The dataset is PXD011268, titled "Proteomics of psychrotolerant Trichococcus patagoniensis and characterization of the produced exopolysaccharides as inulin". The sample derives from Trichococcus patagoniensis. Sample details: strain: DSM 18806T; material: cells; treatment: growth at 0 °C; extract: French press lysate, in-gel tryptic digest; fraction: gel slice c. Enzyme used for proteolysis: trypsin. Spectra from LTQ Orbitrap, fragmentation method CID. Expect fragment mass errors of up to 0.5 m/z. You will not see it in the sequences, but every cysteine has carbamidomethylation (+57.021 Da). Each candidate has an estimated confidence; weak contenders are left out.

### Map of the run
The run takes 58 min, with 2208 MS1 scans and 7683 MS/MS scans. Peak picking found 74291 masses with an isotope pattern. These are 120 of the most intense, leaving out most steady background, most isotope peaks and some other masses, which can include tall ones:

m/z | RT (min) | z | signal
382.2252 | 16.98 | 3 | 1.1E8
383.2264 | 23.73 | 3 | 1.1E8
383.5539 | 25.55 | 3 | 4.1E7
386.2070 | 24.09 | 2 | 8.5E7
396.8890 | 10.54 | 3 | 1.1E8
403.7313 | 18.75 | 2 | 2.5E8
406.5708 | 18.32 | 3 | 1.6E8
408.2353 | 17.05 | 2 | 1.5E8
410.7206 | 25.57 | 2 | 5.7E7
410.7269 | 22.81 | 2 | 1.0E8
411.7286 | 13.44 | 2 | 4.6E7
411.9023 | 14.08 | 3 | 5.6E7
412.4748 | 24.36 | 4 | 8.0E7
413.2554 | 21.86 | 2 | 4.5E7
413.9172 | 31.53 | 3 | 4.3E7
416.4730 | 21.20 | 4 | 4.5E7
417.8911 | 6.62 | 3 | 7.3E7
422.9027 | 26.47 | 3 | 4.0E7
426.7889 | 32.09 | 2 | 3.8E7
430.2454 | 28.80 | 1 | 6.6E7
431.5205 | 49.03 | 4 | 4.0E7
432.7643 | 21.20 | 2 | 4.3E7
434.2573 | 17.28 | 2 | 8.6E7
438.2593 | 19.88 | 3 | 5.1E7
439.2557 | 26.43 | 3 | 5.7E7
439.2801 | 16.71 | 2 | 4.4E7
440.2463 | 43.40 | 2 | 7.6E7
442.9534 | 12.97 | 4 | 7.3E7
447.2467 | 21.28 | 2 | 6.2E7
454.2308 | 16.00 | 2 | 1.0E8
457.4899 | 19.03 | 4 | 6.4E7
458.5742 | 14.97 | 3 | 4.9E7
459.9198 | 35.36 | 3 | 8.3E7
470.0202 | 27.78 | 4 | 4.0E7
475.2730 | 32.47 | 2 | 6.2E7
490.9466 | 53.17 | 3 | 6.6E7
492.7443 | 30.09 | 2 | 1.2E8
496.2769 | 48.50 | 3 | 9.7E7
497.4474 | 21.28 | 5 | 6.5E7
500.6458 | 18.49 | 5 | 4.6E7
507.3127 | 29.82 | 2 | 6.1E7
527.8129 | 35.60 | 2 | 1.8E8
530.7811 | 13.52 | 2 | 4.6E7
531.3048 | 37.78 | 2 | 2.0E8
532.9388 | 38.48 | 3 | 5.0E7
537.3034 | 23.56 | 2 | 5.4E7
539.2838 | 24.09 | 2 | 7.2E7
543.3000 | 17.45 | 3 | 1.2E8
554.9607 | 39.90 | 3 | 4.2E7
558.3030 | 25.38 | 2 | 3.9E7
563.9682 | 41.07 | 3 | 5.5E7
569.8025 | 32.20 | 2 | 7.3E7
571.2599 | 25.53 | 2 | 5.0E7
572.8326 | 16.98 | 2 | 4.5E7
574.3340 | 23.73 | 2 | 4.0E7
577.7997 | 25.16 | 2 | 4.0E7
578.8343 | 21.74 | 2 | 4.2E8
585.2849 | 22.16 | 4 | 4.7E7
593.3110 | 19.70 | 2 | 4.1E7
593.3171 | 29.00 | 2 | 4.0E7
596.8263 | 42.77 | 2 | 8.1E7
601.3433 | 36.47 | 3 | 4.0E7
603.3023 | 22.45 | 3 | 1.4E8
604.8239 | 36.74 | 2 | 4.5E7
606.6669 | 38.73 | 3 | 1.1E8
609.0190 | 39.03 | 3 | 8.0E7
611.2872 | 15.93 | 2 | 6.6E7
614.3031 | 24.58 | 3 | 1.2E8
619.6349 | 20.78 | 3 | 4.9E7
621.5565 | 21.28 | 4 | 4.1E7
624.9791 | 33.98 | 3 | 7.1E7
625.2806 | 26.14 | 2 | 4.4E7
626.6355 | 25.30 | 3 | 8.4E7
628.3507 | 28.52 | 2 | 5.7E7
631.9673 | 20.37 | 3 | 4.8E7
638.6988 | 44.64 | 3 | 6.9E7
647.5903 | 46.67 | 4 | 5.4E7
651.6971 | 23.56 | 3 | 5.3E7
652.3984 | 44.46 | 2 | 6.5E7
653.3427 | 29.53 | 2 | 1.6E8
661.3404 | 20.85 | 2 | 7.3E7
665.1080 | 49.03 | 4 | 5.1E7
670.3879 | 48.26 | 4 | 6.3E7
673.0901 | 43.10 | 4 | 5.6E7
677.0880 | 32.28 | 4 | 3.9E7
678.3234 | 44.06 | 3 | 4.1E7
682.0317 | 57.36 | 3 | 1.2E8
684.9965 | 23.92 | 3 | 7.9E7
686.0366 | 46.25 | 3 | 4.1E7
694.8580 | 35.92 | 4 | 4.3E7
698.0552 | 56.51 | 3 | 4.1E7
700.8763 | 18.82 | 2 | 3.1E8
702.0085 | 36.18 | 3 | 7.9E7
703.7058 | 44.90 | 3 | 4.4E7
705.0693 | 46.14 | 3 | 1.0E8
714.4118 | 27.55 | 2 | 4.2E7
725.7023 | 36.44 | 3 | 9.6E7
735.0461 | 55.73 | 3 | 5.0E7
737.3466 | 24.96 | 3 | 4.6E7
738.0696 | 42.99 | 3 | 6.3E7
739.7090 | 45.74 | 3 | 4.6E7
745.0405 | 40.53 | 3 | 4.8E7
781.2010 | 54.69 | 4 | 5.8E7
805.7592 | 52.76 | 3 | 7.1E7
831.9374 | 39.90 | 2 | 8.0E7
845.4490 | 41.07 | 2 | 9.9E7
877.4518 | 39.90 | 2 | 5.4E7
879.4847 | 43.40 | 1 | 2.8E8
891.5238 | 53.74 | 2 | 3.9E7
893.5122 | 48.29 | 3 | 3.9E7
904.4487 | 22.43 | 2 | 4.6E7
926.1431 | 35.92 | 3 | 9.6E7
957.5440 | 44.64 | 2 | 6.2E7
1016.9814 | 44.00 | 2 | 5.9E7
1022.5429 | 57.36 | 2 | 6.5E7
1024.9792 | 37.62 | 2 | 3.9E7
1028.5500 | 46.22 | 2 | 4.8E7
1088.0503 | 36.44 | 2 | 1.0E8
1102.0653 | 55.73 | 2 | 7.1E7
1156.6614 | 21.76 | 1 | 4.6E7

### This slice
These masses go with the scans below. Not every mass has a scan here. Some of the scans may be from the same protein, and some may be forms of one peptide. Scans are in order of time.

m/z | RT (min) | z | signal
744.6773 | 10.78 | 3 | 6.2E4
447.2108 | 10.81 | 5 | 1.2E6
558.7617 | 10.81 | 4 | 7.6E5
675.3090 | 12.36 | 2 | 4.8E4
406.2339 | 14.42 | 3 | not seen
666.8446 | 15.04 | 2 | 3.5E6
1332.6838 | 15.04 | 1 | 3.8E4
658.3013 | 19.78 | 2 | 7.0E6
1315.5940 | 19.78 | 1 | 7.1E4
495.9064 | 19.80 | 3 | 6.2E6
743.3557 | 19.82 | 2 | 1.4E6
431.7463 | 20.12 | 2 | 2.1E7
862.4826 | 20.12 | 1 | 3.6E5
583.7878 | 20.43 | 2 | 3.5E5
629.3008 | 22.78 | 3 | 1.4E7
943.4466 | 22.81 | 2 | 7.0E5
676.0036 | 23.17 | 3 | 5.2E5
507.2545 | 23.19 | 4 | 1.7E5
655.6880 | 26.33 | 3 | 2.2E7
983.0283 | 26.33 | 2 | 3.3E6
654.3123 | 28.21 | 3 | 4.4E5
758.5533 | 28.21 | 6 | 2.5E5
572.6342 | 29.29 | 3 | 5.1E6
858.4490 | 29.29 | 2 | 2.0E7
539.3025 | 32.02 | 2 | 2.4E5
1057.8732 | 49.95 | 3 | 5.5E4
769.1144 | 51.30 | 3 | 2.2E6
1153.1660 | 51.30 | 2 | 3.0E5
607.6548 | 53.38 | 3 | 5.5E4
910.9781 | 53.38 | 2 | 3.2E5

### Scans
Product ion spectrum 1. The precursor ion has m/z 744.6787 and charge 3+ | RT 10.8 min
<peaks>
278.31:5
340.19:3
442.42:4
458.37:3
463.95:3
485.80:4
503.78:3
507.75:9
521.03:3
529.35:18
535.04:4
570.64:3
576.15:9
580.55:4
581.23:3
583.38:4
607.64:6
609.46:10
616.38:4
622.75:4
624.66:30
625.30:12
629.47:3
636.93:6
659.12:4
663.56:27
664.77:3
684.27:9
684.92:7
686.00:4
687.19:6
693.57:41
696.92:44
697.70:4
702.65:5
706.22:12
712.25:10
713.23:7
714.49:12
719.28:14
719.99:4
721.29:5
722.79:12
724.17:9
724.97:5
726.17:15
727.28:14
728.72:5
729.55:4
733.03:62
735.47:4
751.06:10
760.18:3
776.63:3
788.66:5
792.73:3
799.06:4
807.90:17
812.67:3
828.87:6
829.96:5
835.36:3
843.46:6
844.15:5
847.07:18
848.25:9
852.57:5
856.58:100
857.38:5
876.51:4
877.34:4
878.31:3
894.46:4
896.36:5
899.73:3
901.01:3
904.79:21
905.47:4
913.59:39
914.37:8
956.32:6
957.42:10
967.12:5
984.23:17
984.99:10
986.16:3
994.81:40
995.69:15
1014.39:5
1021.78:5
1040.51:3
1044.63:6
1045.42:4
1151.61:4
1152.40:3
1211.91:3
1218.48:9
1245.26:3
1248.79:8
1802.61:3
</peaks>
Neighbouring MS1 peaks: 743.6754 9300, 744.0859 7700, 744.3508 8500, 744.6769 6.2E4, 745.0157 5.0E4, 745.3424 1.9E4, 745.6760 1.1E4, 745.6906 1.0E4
Candidate: GSVM[Dioxidation]NPNDHPHGGGEGKSPIGR
Reliability: 0.90
From: Large ribosomal subunit protein uL2 (rplB, A0A2T5IPC1)
Ion assignments: 507.75 y11^2, 521.03 b5, 529.35 y5, 576.15 y12^2, 609.46 y18^3 or b11^2, 624.66 y13^2, 663.56 y19^3, 684.27 y14-H2O^2, 693.57 y14^2, 696.92 y20^3, 714.49 y7, 751.06 y15^2, 807.90 y16^2, 843.46 y8, 852.57 b17^2, 856.58 y17^2, 904.79 y18-H2O^2 or y18-NH3^2, 913.59 y18^2, 957.42 y10, 984.23 b9, 994.81 y19^2, 1014.39 y11, 1044.63 y20^2, 1151.61 y12, 1218.48 b11, 1248.79 y13

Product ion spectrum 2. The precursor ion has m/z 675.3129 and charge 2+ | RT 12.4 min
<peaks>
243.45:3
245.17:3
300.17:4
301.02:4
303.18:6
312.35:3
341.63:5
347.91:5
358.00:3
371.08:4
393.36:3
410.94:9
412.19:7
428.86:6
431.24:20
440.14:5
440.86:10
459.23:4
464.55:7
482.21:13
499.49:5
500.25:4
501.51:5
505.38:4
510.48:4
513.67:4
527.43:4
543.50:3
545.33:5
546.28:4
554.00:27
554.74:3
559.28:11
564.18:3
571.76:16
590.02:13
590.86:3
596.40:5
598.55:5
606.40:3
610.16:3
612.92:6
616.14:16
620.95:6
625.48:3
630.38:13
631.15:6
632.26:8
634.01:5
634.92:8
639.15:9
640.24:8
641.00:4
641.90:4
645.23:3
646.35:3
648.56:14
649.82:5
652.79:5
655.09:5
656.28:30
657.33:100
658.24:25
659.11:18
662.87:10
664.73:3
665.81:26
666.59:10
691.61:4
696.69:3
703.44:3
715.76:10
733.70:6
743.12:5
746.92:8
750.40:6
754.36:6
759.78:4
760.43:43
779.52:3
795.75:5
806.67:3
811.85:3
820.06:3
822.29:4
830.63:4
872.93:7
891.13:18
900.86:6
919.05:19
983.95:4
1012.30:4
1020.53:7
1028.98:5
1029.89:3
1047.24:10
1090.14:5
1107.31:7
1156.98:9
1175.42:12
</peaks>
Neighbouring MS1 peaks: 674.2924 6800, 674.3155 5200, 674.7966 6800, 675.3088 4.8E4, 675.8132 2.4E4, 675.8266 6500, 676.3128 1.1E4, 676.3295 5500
Candidate: EISEMSGGQQQR
Reliability: 0.99
From: Spermidine/putrescine import ATP-binding protein PotA (potA, A0A2T5IMT0)
Ion assignments: 431.24 y3 or a4, 440.86 b4-H2O, 554.00 y10^2, 559.28 y4, 590.02 b5, 590.86 b5+i, 616.14 y5, 760.43 y7, 891.13 y8, 919.05 b9, 1047.24 b10, 1107.31 y10, 1175.42 b11

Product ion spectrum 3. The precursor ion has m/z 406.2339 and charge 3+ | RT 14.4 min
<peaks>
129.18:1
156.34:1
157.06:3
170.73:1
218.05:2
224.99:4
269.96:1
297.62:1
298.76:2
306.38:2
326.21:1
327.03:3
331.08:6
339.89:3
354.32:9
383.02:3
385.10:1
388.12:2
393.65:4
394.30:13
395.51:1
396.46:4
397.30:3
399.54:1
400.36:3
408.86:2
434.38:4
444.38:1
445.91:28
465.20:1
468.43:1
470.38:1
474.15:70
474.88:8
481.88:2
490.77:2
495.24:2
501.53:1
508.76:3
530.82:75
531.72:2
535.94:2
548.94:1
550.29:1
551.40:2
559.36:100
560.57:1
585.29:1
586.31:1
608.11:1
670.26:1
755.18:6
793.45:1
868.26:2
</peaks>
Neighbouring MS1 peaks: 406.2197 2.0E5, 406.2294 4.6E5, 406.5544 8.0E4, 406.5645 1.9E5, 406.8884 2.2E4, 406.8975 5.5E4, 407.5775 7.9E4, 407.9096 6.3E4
Candidate: VGIGPGKVCTTK
Reliability: 0.99
From: GMP reductase (guaC, A0A2T5IK28)
Ion assignments: 157.06 b2, 327.03 b4, 331.08 y3-H2O, 354.32 y10^3 or b8^2, 400.36 prec-H2O^3, 445.91 y8^2, 474.15 y9^2, 530.82 y10^2, 535.94 b11^2, 559.36 y11^2

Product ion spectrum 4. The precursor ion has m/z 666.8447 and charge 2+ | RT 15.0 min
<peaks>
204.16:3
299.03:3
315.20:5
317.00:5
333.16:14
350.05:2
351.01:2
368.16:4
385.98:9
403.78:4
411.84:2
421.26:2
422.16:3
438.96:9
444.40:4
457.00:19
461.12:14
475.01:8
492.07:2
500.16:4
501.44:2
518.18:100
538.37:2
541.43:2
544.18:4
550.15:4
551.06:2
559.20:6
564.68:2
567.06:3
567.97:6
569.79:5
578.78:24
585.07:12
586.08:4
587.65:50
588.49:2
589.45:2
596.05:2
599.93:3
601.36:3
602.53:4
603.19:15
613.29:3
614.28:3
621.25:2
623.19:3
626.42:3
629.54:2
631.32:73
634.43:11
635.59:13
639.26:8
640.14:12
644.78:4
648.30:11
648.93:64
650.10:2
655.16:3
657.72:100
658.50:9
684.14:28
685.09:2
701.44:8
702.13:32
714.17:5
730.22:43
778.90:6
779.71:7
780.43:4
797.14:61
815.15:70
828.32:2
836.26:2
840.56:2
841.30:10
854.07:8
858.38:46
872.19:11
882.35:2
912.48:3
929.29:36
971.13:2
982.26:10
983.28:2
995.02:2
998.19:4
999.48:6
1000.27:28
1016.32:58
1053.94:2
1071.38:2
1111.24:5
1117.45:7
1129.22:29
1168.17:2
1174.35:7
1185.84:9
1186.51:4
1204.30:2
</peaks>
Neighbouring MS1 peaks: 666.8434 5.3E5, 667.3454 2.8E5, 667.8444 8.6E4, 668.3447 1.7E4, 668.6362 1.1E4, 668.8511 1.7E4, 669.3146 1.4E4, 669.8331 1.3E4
Candidate: SAGTSAQVLGQEGK
Reliability: 0.99
From: Large ribosomal subunit protein uL2 (rplB, A0A2T5IPC1)
Ion assignments: 299.03 b4-H2O, 317.00 b4, 333.16 y3, 385.98 b5-H2O, 457.00 b6-H2O, 461.12 y4, 475.01 b6, 518.18 y5, 578.78 y12-H2O^2, 585.07 b7-H2O, 587.65 y12^2, 603.19 b7, 623.19 y13^2, 631.32 y6, 657.72 prec-H2O^2, 684.14 b8-H2O, 702.13 b8, 730.22 y7, 797.14 b9-H2O, 815.15 b9, 841.30 y8-NH3, 858.38 y8, 872.19 b10, 929.29 y9, 982.26 b11-H2O, 1000.27 b11, 1016.32 y10, 1111.24 b12-H2O, 1117.45 y11, 1129.22 b12, 1174.35 y12, 1186.51 b13

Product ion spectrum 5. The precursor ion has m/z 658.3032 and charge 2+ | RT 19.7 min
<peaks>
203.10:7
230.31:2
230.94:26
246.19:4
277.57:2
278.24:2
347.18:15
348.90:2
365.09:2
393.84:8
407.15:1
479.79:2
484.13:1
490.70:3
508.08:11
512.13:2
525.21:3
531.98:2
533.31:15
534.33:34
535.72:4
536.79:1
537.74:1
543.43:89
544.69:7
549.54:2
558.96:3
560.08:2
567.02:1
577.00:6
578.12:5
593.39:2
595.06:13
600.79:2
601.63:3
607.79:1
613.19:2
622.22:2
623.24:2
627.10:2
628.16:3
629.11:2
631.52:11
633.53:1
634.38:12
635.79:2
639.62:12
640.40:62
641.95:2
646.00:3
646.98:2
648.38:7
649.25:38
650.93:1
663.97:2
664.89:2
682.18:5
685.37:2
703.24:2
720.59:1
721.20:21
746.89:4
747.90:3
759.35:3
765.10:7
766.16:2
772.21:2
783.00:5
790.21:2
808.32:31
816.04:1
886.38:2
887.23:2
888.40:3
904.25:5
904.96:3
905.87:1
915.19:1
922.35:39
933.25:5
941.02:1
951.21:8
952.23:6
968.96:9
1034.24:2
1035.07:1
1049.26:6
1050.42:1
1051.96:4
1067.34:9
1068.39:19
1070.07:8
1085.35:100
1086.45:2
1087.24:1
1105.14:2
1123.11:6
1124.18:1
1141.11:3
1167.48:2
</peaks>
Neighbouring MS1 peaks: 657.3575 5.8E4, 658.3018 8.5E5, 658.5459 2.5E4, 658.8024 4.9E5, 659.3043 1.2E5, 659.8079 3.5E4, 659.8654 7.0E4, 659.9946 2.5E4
Candidate: TEYNSSTWTAR
Reliability: 0.99
From: LysM domain-containing protein (C8U37_1259, A0A2T5IAV2)
Ion assignments: 203.10 a2, 230.94 b2, 246.19 y2, 347.18 y3, 393.84 b3, 508.08 b4, 533.31 y4, 534.33 y9-H2O^2, 543.43 y9^2, 577.00 b5-H2O, 595.06 b5, 634.38 y5, 649.25 prec-H2O^2, 663.97 b6-H2O, 682.18 b6, 703.24 y6-H2O, 721.20 y6, 765.10 b7-H2O, 783.00 b7, 790.21 y7-H2O, 808.32 y7, 904.25 y8-H2O, 922.35 y8, 951.21 b8-H2O, 968.96 b8, 1067.34 y9-H2O, 1068.39 y9-NH3, 1085.35 y9, 1086.45 y9+i

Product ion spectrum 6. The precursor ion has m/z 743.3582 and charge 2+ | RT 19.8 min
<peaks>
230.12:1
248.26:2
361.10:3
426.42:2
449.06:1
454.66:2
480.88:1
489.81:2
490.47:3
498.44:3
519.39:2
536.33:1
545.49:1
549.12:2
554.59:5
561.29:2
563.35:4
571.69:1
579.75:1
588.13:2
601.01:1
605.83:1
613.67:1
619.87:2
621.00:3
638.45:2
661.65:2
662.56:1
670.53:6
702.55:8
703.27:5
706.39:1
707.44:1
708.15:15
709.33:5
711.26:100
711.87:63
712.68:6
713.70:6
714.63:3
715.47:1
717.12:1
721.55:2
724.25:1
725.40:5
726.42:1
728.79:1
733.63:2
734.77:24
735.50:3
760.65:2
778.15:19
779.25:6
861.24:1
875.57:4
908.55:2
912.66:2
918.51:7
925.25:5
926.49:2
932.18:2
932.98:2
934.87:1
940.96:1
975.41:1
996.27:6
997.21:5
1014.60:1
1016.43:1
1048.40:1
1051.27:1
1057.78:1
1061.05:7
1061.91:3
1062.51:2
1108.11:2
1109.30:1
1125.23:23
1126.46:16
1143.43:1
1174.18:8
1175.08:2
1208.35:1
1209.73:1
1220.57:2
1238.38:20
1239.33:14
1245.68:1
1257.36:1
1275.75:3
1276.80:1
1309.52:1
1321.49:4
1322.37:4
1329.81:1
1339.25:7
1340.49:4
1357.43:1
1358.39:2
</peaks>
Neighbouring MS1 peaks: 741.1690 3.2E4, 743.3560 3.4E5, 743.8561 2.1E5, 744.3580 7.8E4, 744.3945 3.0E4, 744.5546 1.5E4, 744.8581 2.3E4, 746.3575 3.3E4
Candidate: RNM[Oxidation]TGSDFAEITK
Reliability: 0.99
From: Large ribosomal subunit protein uL2 (rplB, A0A2T5IPC1)
Ion assignments: 361.10 y3, 561.29 y5, 708.15 y6, 709.33 y6+i, 778.15 b7, 779.25 b7+i, 925.25 b8, 996.27 b9, 997.21 b9+i, 1125.23 b10, 1238.38 b11, 1239.33 b11+i, 1321.49 b12-H2O, 1322.37 b12-NH3

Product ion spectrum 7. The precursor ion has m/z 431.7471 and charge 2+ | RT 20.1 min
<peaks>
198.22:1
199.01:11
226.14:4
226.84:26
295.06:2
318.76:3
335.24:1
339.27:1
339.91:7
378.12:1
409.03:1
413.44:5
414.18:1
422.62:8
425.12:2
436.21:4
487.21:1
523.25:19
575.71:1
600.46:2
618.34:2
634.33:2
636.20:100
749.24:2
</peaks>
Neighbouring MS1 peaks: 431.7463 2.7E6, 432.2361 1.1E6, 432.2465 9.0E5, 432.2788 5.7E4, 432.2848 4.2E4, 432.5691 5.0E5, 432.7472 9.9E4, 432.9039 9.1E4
Candidate: LILSTCR
Reliability: 0.99
From: Large ribosomal subunit protein uL2 (rplB, A0A2T5IPC1)
Ion assignments: 199.01 a2, 226.84 b2, 318.76 y5^2, 422.62 prec-H2O^2, 436.21 y3, 523.25 y4, 618.34 y5-H2O, 636.20 y5

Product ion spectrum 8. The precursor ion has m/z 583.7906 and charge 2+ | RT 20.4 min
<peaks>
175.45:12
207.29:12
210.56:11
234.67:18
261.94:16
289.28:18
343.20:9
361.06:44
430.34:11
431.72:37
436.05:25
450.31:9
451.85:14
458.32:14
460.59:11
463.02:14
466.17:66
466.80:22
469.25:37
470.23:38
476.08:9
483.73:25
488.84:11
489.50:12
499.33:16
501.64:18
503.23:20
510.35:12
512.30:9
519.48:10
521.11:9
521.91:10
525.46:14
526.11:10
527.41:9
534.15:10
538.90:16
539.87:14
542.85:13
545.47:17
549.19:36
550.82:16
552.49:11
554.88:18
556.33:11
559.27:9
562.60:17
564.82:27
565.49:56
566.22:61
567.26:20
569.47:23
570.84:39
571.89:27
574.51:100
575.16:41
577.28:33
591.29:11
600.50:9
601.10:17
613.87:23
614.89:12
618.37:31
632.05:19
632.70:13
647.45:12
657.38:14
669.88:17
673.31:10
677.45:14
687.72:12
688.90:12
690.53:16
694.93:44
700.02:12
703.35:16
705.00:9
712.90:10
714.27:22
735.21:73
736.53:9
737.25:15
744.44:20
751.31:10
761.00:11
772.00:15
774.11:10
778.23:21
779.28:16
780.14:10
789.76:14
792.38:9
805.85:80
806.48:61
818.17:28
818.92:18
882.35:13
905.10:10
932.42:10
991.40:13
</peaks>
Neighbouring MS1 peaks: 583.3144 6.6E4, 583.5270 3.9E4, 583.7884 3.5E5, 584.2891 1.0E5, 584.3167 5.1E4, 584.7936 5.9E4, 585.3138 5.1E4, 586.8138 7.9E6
Candidate: M[Oxidation]NVASVIM[Oxidation]NR
Reliability: 0.99
From: LysM domain-containing protein (C8U37_1259, A0A2T5IAV2)
Ion assignments: 261.94 b2, 361.06 b3, 436.05 y3, 549.19 y4, 574.51 prec-H2O^2, 618.37 b6, 714.27 b7-NH3, 735.21 y6, 806.48 y7

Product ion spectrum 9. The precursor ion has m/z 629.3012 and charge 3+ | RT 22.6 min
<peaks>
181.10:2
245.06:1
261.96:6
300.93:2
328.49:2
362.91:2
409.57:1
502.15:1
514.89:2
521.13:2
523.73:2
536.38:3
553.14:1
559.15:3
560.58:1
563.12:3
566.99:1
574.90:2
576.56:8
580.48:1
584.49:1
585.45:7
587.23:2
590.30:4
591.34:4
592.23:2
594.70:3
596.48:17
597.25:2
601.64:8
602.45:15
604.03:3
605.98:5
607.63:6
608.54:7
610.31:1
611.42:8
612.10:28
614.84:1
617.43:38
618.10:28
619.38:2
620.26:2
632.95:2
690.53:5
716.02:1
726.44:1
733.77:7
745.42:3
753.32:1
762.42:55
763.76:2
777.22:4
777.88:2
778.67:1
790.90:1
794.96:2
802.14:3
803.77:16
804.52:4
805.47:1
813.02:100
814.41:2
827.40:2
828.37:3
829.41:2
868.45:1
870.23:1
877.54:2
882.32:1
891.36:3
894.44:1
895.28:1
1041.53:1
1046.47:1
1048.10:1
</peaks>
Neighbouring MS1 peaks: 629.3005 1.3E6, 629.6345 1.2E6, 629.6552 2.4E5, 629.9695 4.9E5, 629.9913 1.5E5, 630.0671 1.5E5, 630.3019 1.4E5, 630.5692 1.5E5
Candidate: NM[Oxidation]TGSDFAEITKTTPEK
Reliability: 0.99
From: Large ribosomal subunit protein uL2 (rplB, A0A2T5IPC1)
Ion assignments: 261.96 b2, 632.95 y11^2, 690.53 y12^2, 762.42 y14^2, 803.77 y15-H2O^2, 813.02 y15^2

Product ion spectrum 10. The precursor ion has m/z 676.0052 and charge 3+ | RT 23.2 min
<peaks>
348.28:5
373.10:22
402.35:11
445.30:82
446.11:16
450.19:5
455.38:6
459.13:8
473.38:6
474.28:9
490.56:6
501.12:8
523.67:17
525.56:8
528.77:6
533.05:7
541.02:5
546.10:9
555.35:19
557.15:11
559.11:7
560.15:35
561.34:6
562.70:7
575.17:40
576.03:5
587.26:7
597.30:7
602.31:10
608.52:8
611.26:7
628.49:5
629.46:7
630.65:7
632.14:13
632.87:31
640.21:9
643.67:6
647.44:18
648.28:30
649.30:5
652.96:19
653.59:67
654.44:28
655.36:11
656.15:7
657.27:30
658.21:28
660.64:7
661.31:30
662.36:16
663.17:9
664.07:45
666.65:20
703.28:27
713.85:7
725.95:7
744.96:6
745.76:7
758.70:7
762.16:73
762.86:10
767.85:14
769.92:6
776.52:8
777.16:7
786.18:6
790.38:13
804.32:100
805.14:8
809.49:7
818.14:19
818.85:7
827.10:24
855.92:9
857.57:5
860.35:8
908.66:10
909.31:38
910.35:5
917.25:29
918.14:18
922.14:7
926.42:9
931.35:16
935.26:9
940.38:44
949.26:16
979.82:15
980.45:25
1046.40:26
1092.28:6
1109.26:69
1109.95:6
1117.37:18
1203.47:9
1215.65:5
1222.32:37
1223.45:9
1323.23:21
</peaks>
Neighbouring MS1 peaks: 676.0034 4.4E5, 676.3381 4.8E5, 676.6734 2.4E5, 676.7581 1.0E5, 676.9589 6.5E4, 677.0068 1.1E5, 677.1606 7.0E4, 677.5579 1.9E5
Candidate: RNMTGSDFAEITKTTPEK
Reliability: 0.99
From: Large ribosomal subunit protein uL2 (rplB, A0A2T5IPC1)
Ion assignments: 373.10 y3, 459.13 y8^2, 490.56 b9^2, 523.67 y9^2, 555.35 b10^2, 557.15 y5-H2O, 559.11 y10^2, 560.15 b5, 561.34 b5+i, 575.17 y5, 576.03 y5+i, 632.87 y11^2, 703.28 y6, 762.16 b7, 767.85 b14-H2O^2, 804.32 y7, 805.14 y7+i, 909.31 b8, 910.35 b8+i, 926.42 y17-H2O^2, 931.35 b17-H2O^2, 935.26 y17^2, 940.38 b17^2, 1046.40 y9, 1092.28 b10-NH3, 1109.26 b10, 1117.37 y10, 1222.32 b11, 1223.45 b11+i

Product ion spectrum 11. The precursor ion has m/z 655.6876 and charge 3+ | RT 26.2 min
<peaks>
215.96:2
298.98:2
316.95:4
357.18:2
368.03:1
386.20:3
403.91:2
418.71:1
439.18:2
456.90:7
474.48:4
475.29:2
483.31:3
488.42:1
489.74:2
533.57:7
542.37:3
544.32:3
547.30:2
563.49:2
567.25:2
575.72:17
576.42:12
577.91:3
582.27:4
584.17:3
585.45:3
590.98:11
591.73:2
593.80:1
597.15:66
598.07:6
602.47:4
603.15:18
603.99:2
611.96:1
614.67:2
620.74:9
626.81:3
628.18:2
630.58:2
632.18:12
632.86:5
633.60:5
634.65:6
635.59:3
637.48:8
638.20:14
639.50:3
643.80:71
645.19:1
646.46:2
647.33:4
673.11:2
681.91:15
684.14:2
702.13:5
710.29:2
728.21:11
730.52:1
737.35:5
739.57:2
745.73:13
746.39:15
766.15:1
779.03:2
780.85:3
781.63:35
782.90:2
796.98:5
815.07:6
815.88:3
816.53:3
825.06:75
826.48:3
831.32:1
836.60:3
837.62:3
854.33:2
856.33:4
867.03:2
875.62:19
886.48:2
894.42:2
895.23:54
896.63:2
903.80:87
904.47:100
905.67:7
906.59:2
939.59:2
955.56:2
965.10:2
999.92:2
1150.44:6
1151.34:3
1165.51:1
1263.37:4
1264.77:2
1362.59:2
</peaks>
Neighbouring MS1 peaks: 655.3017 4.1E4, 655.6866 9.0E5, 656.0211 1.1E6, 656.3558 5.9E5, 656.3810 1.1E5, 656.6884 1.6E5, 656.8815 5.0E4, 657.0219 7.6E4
Candidate: SAGTSAQVLGQEGKYTLVR
Reliability: 0.99
From: Large ribosomal subunit protein uL2 (rplB, A0A2T5IPC1)
Ion assignments: 386.20 b5-H2O, 483.31 y8^2, 547.30 y9^2, 575.72 y10^2, 597.15 y17-H2O^3, 603.15 b7 or y17^3, 620.74 y18-H2O^3, 632.18 y11^2, 681.91 y12^2, 746.39 y13^2, 781.63 y14^2, 825.06 y15^2, 836.60 y7, 875.62 y16^2, 904.47 y17^2, 939.59 y18^2

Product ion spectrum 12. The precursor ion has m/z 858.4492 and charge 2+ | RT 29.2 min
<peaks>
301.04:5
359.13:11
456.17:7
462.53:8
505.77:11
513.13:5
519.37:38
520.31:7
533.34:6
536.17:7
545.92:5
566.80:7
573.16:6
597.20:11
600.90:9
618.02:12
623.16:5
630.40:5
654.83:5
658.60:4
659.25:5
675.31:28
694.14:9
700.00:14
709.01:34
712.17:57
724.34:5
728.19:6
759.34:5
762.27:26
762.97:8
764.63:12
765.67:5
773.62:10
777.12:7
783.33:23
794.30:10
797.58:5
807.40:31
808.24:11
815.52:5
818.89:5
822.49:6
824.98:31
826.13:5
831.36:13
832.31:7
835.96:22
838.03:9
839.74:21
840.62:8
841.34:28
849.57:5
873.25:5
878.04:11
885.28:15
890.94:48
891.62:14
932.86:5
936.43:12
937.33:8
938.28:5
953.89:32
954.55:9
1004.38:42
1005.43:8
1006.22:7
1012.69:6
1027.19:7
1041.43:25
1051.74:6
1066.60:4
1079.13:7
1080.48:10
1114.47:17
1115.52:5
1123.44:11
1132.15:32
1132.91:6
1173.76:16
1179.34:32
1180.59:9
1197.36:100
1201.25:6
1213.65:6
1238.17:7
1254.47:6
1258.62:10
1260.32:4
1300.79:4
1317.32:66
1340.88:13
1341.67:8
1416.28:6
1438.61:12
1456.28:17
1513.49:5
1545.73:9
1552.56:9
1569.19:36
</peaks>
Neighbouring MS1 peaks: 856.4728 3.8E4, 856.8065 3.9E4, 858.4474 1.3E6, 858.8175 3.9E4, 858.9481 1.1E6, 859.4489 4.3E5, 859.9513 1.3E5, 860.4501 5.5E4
Candidate: GIEVGQQIESGVGSDIK
Reliability: 0.99
From: Large ribosomal subunit protein uL2 (rplB, A0A2T5IPC1)
Ion assignments: 456.17 b5, 519.37 y5, 520.31 y5+i, 618.02 y6, 659.25 y13^2, 675.31 y7, 694.14 b7-H2O, 709.01 y14^2, 712.17 b7, 762.27 y8, 873.25 y9-H2O, 890.94 y9, 1004.38 y10, 1005.43 y10+i, 1041.43 b10, 1132.15 y11, 1179.34 b12-H2O, 1197.36 b12, 1254.47 b13, 1260.32 y12, 1317.32 y13, 1438.61 b15-H2O, 1456.28 b15, 1545.73 y15, 1552.56 b16-NH3

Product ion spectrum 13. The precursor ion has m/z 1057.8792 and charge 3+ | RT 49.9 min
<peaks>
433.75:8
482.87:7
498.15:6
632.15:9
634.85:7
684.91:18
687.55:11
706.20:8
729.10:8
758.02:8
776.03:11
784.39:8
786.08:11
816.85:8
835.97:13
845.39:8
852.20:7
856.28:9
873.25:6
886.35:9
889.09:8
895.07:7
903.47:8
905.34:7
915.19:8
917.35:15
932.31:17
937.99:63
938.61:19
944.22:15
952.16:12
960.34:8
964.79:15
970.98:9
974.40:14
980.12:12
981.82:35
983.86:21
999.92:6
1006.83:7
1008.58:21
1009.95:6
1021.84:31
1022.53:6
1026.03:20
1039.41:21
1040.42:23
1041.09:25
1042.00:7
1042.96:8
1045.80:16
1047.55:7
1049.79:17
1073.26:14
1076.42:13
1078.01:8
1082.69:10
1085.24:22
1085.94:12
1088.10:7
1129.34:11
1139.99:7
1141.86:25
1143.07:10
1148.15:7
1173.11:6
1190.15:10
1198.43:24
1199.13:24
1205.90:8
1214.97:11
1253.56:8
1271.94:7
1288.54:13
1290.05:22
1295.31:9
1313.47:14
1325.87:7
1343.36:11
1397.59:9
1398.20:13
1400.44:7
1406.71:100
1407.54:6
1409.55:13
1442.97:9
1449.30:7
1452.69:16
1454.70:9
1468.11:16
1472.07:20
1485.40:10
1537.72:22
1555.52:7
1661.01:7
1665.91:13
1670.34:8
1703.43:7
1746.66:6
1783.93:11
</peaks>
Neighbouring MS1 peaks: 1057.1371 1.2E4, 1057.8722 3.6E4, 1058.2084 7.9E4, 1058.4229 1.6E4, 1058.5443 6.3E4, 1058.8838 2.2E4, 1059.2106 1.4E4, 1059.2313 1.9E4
Candidate: EVMPATFLIAGNVGTPEAVRELENAGADATK
Reliability: 0.99
From: GMP reductase (guaC, A0A2T5IK28)
Ion assignments: 687.55 y13^2, 835.97 y16^2, 886.35 y17^2, 915.19 y18^2, 937.99 y28^3, 964.79 y19^2, 981.82 y29^3, 1021.84 y20^2, 1085.94 y22^2, 1406.71 y28^2

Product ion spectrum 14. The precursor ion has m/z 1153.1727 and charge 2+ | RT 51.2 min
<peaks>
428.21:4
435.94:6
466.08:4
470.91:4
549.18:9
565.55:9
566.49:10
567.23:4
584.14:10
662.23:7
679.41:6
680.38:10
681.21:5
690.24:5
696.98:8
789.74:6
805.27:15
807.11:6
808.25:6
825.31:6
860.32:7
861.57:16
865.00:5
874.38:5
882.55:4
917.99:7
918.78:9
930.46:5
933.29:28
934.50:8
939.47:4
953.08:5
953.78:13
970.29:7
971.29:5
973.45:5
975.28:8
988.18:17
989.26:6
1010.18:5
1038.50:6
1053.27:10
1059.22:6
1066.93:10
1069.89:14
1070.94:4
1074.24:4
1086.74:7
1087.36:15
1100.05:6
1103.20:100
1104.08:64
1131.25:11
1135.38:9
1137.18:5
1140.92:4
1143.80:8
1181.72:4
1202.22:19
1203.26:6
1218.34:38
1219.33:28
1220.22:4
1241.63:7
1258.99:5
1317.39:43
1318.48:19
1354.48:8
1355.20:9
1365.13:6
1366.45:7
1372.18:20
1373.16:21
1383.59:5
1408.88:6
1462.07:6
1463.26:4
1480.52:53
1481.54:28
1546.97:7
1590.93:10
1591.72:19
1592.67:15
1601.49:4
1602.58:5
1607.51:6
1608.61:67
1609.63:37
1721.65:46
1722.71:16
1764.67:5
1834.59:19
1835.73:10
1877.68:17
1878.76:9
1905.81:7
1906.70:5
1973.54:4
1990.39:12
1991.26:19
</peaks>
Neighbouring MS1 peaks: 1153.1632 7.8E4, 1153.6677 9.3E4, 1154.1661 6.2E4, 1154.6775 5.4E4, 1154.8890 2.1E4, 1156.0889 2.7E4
Candidate: TANIALIQYVDGIKTYIIAPK
Reliability: 0.99
From: Large ribosomal subunit protein uL2 (rplB, A0A2T5IPC1)
Ion assignments: 470.91 b5, 584.14 b6, 696.98 b7, 805.27 y7, 807.11 b8-H2O, 825.31 b8, 861.57 y15^2, 933.29 y8, 953.78 y17^2, 970.29 b9-H2O, 988.18 b9, 989.26 b9+i, 1066.93 y19^2, 1087.36 b10, 1103.20 y10, 1104.08 y10+i, 1143.80 prec-H2O^2, 1202.22 b11, 1203.26 b11+i, 1218.34 y11, 1219.33 y11+i, 1317.39 y12, 1318.48 y12+i, 1354.48 b13-H2O, 1480.52 y13, 1481.54 y13+i, 1601.49 b15, 1602.58 b15+i, 1608.61 y14, 1609.63 y14+i, 1721.65 y15, 1722.71 y15+i, 1764.67 b16, 1834.59 y16, 1835.73 y16+i, 1877.68 b17, 1878.76 b17+i, 1905.81 y17, 1906.70 y17+i

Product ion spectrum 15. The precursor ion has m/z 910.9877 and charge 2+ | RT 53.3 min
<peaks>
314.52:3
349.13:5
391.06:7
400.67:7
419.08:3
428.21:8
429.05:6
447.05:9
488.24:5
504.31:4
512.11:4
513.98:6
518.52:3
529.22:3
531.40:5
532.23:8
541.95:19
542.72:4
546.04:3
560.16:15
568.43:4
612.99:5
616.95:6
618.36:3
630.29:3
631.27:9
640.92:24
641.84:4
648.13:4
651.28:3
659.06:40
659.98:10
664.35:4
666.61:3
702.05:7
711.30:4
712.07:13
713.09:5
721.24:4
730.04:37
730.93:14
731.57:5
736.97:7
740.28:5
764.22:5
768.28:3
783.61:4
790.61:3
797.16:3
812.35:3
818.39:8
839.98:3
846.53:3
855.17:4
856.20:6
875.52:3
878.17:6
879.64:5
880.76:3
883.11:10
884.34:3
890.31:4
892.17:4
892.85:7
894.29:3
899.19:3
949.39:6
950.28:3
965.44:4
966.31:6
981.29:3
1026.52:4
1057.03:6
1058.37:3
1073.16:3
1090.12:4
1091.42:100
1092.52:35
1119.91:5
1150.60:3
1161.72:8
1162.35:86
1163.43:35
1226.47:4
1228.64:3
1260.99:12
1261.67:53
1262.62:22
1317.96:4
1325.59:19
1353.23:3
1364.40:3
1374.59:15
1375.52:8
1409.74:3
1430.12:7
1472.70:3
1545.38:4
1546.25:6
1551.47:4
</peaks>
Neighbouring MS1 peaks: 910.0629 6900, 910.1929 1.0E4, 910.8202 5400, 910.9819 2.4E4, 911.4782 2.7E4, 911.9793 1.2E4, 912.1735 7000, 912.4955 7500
Candidate: ELGFIVAPDDLFIDTR
Reliability: 0.90
From: Ribonuclease J (rnj, A0A2T5IRA8)
Ion assignments: 391.06 y3, 419.08 a4, 447.05 b4, 504.31 y4, 532.23 a5, 541.95 b5-H2O, 560.16 b5, 631.27 a6 or y11^2, 651.28 y5, 659.06 b6, 659.98 b6+i, 712.07 b7-H2O, 713.09 b7-H2O+i, 730.04 b7, 730.93 b7+i, 764.22 y6, 1091.42 y9, 1092.52 y9+i, 1162.35 y10, 1163.43 y10+i, 1261.67 y11, 1262.62 y11+i, 1374.59 y12, 1375.52 y12+i

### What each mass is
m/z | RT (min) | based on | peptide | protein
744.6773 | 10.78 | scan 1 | GSVM[Dioxidation]NPNDHPHGGGEGKSPIGR | rplB
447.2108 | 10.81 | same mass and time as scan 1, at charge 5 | GSVM[Dioxidation]NPNDHPHGGGEGKSPIGR | rplB
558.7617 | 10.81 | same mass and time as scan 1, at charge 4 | GSVM[Dioxidation]NPNDHPHGGGEGKSPIGR | rplB
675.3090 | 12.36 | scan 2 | EISEMSGGQQQR | potA
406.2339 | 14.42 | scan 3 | VGIGPGKVCTTK | guaC
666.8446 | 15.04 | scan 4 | SAGTSAQVLGQEGK | rplB
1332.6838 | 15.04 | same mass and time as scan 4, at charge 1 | SAGTSAQVLGQEGK | rplB
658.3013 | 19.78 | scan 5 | TEYNSSTWTAR | LysM domain-containing protein (A0A2T5IAV2)
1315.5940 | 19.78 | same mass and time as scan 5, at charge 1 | TEYNSSTWTAR | LysM domain-containing protein (A0A2T5IAV2)
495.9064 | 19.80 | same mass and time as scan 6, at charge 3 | RNM[Oxidation]TGSDFAEITK | rplB
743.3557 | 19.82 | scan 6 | RNM[Oxidation]TGSDFAEITK | rplB
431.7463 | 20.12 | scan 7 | LILSTCR | rplB
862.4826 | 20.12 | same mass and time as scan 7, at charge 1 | LILSTCR | rplB
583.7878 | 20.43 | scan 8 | M[Oxidation]NVASVIM[Oxidation]NR | LysM domain-containing protein (A0A2T5IAV2)
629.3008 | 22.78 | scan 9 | NM[Oxidation]TGSDFAEITKTTPEK | rplB
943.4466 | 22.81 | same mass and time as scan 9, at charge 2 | NM[Oxidation]TGSDFAEITKTTPEK | rplB
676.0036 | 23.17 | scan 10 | RNMTGSDFAEITKTTPEK | rplB
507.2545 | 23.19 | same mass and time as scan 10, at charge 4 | RNMTGSDFAEITKTTPEK | rplB
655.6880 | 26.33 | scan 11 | SAGTSAQVLGQEGKYTLVR | rplB
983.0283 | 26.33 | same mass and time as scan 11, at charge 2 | SAGTSAQVLGQEGKYTLVR | rplB
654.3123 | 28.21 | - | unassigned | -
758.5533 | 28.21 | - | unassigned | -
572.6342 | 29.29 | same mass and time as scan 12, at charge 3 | GIEVGQQIESGVGSDIK | rplB
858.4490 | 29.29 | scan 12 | GIEVGQQIESGVGSDIK | rplB
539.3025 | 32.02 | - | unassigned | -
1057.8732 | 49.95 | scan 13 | EVMPATFLIAGNVGTPEAVRELENAGADATK | guaC
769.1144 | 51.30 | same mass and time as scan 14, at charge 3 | TANIALIQYVDGIKTYIIAPK | rplB
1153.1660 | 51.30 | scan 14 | TANIALIQYVDGIKTYIIAPK | rplB
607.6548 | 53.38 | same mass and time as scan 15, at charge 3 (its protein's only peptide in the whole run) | ELGFIVAPDDLFIDTR | rnj (rests on one peptide)
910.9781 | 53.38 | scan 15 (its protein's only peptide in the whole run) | ELGFIVAPDDLFIDTR | rnj (rests on one peptide)

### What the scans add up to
- Scans 1, 4, 6, 7, 9, 10, 11, 12 and 14: 9 peptides of Large ribosomal subunit protein uL2 (rplB, A0A2T5IPC1). These scans cover residues 14-31, 88-125, 157-175, 183-189 and 222-243 of its 276 residues.
- Scans 3 and 13: 2 peptides of GMP reductase (guaC, A0A2T5IK28). These scans cover residues 135-177 of its 343 residues.
- Scans 5 and 8: 2 peptides of LysM domain-containing protein (C8U37_1259, A0A2T5IAV2). These scans cover residues 32-42 and 197-206 of its 275 residues.